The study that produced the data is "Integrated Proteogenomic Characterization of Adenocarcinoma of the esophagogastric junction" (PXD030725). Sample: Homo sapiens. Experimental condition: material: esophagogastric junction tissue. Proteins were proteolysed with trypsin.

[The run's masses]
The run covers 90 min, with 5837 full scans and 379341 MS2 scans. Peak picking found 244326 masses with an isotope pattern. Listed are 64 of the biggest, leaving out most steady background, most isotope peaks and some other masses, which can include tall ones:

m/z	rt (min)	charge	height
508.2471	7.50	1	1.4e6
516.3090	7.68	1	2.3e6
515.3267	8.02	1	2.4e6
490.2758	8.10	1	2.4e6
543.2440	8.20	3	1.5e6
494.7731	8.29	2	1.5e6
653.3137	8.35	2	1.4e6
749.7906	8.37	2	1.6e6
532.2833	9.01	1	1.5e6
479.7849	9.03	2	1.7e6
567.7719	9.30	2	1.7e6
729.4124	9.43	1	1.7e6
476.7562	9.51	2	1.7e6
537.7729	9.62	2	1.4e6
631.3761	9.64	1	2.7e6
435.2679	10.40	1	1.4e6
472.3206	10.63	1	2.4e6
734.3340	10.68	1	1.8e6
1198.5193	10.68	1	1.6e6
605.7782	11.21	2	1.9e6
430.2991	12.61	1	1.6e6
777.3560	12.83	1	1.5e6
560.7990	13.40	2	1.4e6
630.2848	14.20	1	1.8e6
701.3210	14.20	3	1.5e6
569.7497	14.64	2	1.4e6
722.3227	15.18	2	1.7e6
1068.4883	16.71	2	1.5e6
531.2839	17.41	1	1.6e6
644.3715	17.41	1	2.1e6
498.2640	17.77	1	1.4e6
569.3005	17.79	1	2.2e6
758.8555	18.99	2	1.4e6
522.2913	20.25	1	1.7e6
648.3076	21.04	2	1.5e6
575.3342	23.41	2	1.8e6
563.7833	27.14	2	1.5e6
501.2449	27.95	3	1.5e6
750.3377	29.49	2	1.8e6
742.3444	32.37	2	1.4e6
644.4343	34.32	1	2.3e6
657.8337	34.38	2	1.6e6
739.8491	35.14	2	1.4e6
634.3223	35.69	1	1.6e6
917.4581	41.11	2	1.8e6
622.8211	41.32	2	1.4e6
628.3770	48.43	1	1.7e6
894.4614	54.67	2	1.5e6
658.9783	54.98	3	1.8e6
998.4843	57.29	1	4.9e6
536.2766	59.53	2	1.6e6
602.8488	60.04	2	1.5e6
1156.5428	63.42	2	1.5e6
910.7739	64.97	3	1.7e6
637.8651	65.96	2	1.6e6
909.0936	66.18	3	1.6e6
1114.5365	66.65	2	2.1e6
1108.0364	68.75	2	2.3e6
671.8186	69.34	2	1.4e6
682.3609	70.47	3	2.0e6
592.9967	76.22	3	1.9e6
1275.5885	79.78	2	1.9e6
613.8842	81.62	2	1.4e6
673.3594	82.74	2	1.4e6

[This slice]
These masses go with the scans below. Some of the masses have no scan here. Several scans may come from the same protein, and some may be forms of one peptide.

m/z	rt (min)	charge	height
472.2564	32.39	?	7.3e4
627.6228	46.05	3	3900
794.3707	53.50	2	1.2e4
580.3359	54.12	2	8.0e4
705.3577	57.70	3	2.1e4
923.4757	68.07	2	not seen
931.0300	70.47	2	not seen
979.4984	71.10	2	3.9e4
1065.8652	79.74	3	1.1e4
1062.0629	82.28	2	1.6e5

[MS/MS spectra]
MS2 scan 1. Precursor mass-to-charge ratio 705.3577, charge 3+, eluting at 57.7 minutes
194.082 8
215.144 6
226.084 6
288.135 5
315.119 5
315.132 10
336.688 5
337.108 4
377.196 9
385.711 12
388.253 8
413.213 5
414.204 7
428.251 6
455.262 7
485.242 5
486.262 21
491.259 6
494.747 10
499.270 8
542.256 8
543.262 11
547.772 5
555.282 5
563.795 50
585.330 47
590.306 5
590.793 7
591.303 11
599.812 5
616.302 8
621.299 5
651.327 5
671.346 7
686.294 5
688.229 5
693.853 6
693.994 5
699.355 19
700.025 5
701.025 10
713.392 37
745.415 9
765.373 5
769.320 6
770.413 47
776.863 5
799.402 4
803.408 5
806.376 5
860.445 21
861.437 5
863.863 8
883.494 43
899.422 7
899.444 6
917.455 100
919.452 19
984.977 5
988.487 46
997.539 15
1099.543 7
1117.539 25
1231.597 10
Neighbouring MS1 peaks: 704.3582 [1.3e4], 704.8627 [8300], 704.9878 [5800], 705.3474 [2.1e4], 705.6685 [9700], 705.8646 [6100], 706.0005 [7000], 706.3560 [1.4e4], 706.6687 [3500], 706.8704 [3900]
Annotation:
| m/z | ion |
|---|---|
| 388.253 | y4+ |
| 745.415 | y7+ |
| 860.445 | y8+ |
| 917.455 | y9+ |
| 988.487 | y10+ |
| 494.747 | y10++ |
| 1117.539 | y11+ |
| 1231.597 | y12+ |
| 616.302 | y12++ |
| 765.373 | y15++ |
| 486.262 | b4+ |
| 585.330 | b5+ |
| 713.392 | b6+ |
| 770.413 | b7+ |
| 385.711 | b7++ |
| 883.494 | b8+ |
| 997.539 | b9+ |
| 499.270 | b9++ |
| 563.795 | b10++ |
| 799.402 | b15++ |
| 899.444 | b17++ |
| 1099.543 | y11-H2O+ |
| 377.196 | b7-NH3++ |
| 555.282 | b10-NH3++ |
| 590.306 | b11-H2O++ |
| 590.793 | b11-NH3++ |
| 699.355 | prec-H2O+++ |
| 315.132 | int(NEA) |
| 413.213 | int(QGLN) |
Top candidate: RDTLVQGLNEAGDDLEAVAK [firm, 99%]
Source protein: eIF5-mimic protein 1 (BZW2, Q9Y6E2)

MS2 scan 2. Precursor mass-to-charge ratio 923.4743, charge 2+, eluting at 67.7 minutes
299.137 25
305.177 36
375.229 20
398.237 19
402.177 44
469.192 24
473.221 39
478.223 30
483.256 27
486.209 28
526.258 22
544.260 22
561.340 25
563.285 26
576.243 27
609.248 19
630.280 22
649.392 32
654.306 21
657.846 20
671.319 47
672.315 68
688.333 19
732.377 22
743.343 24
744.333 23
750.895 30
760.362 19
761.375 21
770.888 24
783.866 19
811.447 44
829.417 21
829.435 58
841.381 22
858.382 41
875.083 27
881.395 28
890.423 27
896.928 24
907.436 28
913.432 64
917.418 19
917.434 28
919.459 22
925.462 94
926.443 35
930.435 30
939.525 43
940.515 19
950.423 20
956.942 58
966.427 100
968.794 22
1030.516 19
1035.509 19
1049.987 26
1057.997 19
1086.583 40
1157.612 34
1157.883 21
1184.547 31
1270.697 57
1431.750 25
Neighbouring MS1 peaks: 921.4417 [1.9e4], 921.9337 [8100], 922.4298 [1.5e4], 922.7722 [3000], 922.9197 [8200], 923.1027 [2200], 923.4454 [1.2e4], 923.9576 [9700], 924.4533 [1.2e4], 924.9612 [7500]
Annotation:
| m/z | ion |
|---|---|
| 811.447 | y7+ |
| 939.525 | y8+ |
| 1086.583 | y9+ |
| 1157.612 | y10+ |
| 1270.697 | y11+ |
| 829.435 | y14++ |
| 576.243 | b5+ |
| 760.362 | b7+ |
| 907.436 | b8+ |
| 1035.509 | b9+ |
| 770.888 | y13-H2O++ |
| 671.319 | b6-H2O+ |
| 672.315 | b6-NH3+ |
| 743.343 | b7-NH3+ |
| 890.423 | b8-NH3+ |
| 402.177 | int(QC(cam)I) |
| 473.221 | int(QC(cam)IA) |
Top candidate: TSVQC(cam)IAFQYSTVLTK [good, 90%]
Source protein: Protein NEDD1 (NEDD1, Q8NHV4)

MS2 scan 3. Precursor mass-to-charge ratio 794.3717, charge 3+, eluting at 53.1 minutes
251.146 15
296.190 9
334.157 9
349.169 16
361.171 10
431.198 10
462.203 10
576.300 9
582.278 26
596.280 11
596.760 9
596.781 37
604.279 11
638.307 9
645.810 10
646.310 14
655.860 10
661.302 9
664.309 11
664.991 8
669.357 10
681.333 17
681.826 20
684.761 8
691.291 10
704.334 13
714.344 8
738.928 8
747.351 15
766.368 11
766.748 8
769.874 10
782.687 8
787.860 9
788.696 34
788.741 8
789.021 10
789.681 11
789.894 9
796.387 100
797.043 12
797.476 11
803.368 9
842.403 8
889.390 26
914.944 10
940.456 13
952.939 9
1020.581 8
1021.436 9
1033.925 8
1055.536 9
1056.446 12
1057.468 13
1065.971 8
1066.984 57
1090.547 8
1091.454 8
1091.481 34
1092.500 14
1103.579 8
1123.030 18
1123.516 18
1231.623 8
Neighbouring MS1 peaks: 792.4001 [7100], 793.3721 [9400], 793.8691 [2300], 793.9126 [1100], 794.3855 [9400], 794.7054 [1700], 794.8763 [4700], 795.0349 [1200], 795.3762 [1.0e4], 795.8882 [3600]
Annotation:
| m/z | ion |
|---|---|
| 349.169 | y3+ |
| 889.390 | y7+ |
| 1091.481 | y9+ |
| 1065.971 | y17++ |
| 251.146 | b2+ |
| 664.309 | b5+ |
| 940.456 | b7+ |
| 596.280 | b9++ |
| 645.810 | b10++ |
| 681.333 | b11++ |
| 952.939 | b15++ |
| 1057.468 | y17-NH3++ |
| 646.310 | b5-H2O+ |
| 788.696 | prec-NH3+++ |
Top candidate: HLSYYLYNHVAMWPEQSDK [firm, 99%]
Source protein: Leucine--tRNA ligase, cytoplasmic (LARS1, Q9P2J5)

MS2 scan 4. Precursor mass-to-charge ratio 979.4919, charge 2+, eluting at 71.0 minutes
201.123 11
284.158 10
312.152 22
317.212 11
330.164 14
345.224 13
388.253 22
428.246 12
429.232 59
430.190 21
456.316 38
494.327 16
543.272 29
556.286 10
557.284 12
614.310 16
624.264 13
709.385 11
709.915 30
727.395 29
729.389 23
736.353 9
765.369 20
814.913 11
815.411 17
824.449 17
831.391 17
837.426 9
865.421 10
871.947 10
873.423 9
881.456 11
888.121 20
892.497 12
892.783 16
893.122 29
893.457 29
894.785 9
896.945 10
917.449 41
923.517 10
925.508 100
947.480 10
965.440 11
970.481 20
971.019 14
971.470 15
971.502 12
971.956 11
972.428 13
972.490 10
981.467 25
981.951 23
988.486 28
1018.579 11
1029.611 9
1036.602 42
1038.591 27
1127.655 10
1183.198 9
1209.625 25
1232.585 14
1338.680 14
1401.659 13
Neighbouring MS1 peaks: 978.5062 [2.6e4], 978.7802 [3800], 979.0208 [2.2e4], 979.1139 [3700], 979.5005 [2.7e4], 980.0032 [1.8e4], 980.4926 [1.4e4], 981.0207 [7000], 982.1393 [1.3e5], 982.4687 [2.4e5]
Compared with scan 1, the neutral mass is about 156.08 Da lighter. Shared peaks include that scan's y4+, y9+, y10+ and y15++. Shifted by that mass: that scan's b8+ to 727.395 (b7+ here).
Annotation:
| m/z | ion |
|---|---|
| 317.212 | y3+ |
| 388.253 | y4+ |
| 917.449 | y9+ |
| 988.486 | y10+ |
| 1401.659 | y14+ |
| 765.369 | y15++ |
| 814.913 | y16++ |
| 330.164 | b3+ |
| 429.232 | b4+ |
| 557.284 | b5+ |
| 614.310 | b6+ |
| 727.395 | b7+ |
| 970.481 | b9+ |
| 201.123 | y2-NH3+ |
| 971.470 | y10-NH3+ |
| 312.152 | b3-H2O+ |
| 709.385 | b7-H2O+ |
| 815.411 | y16++ isotope |
Top candidate: DTLVQGLNEAGDDLEAVAK [firm, 99%]
Source protein: eIF5-mimic protein 1 (BZW2, Q9Y6E2)

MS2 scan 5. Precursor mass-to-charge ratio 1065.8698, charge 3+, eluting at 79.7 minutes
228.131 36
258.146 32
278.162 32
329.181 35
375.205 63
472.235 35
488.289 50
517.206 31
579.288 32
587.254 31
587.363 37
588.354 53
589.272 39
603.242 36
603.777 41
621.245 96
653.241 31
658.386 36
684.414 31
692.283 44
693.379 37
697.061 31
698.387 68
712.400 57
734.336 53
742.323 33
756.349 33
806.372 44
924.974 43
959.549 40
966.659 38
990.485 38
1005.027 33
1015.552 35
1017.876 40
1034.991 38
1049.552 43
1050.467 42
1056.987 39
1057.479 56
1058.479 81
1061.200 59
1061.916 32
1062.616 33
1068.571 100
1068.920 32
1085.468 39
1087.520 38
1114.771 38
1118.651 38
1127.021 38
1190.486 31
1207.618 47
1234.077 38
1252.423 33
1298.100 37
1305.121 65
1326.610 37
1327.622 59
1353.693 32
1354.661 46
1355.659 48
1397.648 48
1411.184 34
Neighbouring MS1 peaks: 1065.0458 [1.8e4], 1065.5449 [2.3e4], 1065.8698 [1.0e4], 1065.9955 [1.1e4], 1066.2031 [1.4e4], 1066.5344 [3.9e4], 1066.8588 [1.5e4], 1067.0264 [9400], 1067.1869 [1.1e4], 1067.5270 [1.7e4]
Annotation:
| m/z | ion |
|---|---|
| 1127.021 | y18++ |
| 1234.077 | y20++ |
| 1305.121 | y22++ |
| 1354.661 | y23++ |
| 1411.184 | y24++ |
| 228.131 | b2+ |
| 375.205 | b3+ |
| 488.289 | b4+ |
| 587.363 | b5+ |
| 658.386 | b6+ |
| 1353.693 | b23++ |
| 712.400 | b7-NH3+ |
Top candidate: NIFLVAATLRPETMFGQTNC(cam)WVRPDMK [good, 90%]
Source protein: Leucine--tRNA ligase, cytoplasmic (LARS1, Q9P2J5)

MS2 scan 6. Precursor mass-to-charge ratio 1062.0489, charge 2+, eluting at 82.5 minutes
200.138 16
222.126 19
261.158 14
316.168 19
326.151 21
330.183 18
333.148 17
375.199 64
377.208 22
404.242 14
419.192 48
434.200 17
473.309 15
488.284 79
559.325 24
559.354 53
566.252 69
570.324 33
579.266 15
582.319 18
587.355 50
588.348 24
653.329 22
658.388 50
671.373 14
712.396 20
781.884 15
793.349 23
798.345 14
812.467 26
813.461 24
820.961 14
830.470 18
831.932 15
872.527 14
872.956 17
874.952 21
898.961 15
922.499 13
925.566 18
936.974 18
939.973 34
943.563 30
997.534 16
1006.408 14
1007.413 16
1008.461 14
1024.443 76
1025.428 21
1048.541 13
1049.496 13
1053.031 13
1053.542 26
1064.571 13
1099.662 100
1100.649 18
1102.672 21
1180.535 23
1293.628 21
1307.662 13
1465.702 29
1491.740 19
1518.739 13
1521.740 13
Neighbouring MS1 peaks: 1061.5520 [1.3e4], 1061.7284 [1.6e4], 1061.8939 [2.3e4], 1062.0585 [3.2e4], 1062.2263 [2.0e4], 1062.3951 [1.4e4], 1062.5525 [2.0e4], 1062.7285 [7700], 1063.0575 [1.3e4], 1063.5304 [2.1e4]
Compared with scan 5, the neutral mass is about 1072.50 Da lighter. Recurring here: scan 5's b3+, b4+, b5+ and b6+.
Annotation:
| m/z | ion |
|---|---|
| 419.192 | y4+ |
| 566.252 | y5+ |
| 798.345 | y7+ |
| 1024.443 | y9+ |
| 1180.535 | y10+ |
| 1293.628 | y11+ |
| 1465.702 | y13+ |
| 874.952 | y16++ |
| 375.199 | b3+ |
| 488.284 | b4+ |
| 587.355 | b5+ |
| 658.388 | b6+ |
| 830.470 | b8+ |
| 943.563 | b9+ |
| 1099.662 | b10+ |
| 1007.413 | y9-NH3+ |
| 1518.739 | y14-H2O+ |
| 939.973 | y17-NH3++ |
| 570.324 | b5-NH3+ |
| 712.396 | b7-NH3+ |
| 812.467 | b8-H2O+ |
| 813.461 | b8-NH3+ |
| 925.566 | b9-H2O+ |
| 872.956 | b16-NH3++ |
| 936.974 | b17-NH3++ |
| 200.138 | a2+ |
| 1053.031 | prec-H2O++ |
| 1053.542 | prec-NH3++ |
| 261.158 | int(IF) |
| 434.200 | int(FGQT) |
| 473.309 | int(IFLV) |
Top candidate: NIFLVAATLRPETMFGQTN [firm, 99%]
Source protein: Leucine--tRNA ligase, cytoplasmic (LARS1, Q9P2J5)

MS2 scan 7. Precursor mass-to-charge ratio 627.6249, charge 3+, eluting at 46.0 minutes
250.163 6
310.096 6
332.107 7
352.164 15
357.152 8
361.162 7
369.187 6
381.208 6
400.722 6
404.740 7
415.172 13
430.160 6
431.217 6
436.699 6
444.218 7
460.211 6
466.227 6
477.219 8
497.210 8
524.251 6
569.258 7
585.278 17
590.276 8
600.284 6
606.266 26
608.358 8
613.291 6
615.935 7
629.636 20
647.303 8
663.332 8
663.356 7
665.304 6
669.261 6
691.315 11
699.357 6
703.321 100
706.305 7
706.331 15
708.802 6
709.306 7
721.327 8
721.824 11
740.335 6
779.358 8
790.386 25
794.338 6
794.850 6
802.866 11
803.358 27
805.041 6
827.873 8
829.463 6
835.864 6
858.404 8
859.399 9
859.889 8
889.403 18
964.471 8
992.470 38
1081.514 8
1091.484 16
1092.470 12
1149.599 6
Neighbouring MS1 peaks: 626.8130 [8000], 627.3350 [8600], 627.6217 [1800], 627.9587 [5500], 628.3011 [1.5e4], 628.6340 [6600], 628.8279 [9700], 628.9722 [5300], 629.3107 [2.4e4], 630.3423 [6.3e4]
Against scan 3, the neutral mass is about 500.24 Da lighter. The peaks in common include that scan's y7+ and y9+. Moved by the same mass, divided by the ion's charge: scan 3's b11++ to 431.217 (b7++ here).
Annotation:
| m/z | ion |
|---|---|
| 606.266 | y5+ |
| 703.321 | y6+ |
| 352.164 | y6++ |
| 889.403 | y7+ |
| 1091.484 | y9+ |
| 721.327 | y12++ |
| 802.866 | y13++ |
| 859.399 | y14++ |
| 691.315 | b5+ |
| 790.386 | b6+ |
| 431.217 | b7++ |
| 992.470 | b8+ |
| 460.211 | y4-NH3+ |
| 436.699 | y7-NH3++ |
| 794.338 | y13-NH3++ |
| 964.471 | a8+ |
| 415.172 | int(YNH) |
| 721.824 | y12++ isotope |
Top candidate: YLYNHVAMWPEQSDK [firm, 99%]
Source protein: Leucine--tRNA ligase, cytoplasmic (LARS1, Q9P2J5)

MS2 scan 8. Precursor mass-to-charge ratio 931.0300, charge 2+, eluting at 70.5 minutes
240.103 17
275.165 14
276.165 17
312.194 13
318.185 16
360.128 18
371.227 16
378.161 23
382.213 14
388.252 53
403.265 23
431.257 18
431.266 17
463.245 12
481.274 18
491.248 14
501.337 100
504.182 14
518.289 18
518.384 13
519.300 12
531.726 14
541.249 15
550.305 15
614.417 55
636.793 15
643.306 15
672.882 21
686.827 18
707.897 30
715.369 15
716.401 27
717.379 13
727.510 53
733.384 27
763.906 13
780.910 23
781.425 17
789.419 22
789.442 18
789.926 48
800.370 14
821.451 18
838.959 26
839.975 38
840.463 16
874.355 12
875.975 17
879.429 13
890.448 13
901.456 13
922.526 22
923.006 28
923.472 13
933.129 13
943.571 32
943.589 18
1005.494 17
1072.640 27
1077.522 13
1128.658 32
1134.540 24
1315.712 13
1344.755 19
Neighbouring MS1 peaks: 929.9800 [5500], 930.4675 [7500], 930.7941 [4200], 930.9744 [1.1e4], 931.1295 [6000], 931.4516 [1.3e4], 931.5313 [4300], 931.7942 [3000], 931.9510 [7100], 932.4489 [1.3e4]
Annotation:
| m/z | ion |
|---|---|
| 275.165 | y2+ |
| 388.252 | y3+ |
| 501.337 | y4+ |
| 614.417 | y5+ |
| 727.510 | y6+ |
| 943.589 | y8+ |
| 1128.658 | y10+ |
| 789.419 | y14++ |
| 838.959 | y15++ |
| 431.266 | b4+ |
| 518.289 | b5+ |
| 733.384 | b7+ |
| 1005.494 | b10+ |
| 1134.540 | b11+ |
| 371.227 | y3-NH3+ |
| 780.910 | y14-NH3++ |
| 715.369 | b7-H2O+ |
| 901.456 | b9-NH3+ |
| 403.265 | a4+ |
| 922.526 | prec-NH3++ |
Top candidate: LAVFSSQGQSELILLQK [firm, 99%]
Source protein: eIF5-mimic protein 1 (BZW2, Q9Y6E2)

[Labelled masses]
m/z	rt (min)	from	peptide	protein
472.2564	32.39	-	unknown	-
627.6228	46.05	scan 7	YLYNHVAMWPEQSDK	LARS1
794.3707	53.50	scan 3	HLSYYLYNHVAMWPEQSDK	LARS1
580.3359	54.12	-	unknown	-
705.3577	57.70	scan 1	RDTLVQGLNEAGDDLEAVAK	BZW2
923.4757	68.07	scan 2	TSVQC(cam)IAFQYSTVLTK	NEDD1
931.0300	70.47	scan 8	LAVFSSQGQSELILLQK	BZW2
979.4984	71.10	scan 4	DTLVQGLNEAGDDLEAVAK	BZW2
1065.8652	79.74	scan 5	NIFLVAATLRPETMFGQTNC(cam)WVRPDMK	LARS1
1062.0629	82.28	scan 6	NIFLVAATLRPETMFGQTN	LARS1

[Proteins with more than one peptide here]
- Scans 1, 4 and 8: 3 peptides of eIF5-mimic protein 1 (BZW2, Q9Y6E2). These scans cover residues 31-50 and 329-345 of its 419 residues.
- Scans 3, 5, 6 and 7: 4 peptides of Leucine--tRNA ligase, cytoplasmic (LARS1, Q9P2J5). These scans cover residues 286-312 and 681-699 of its 1176 residues.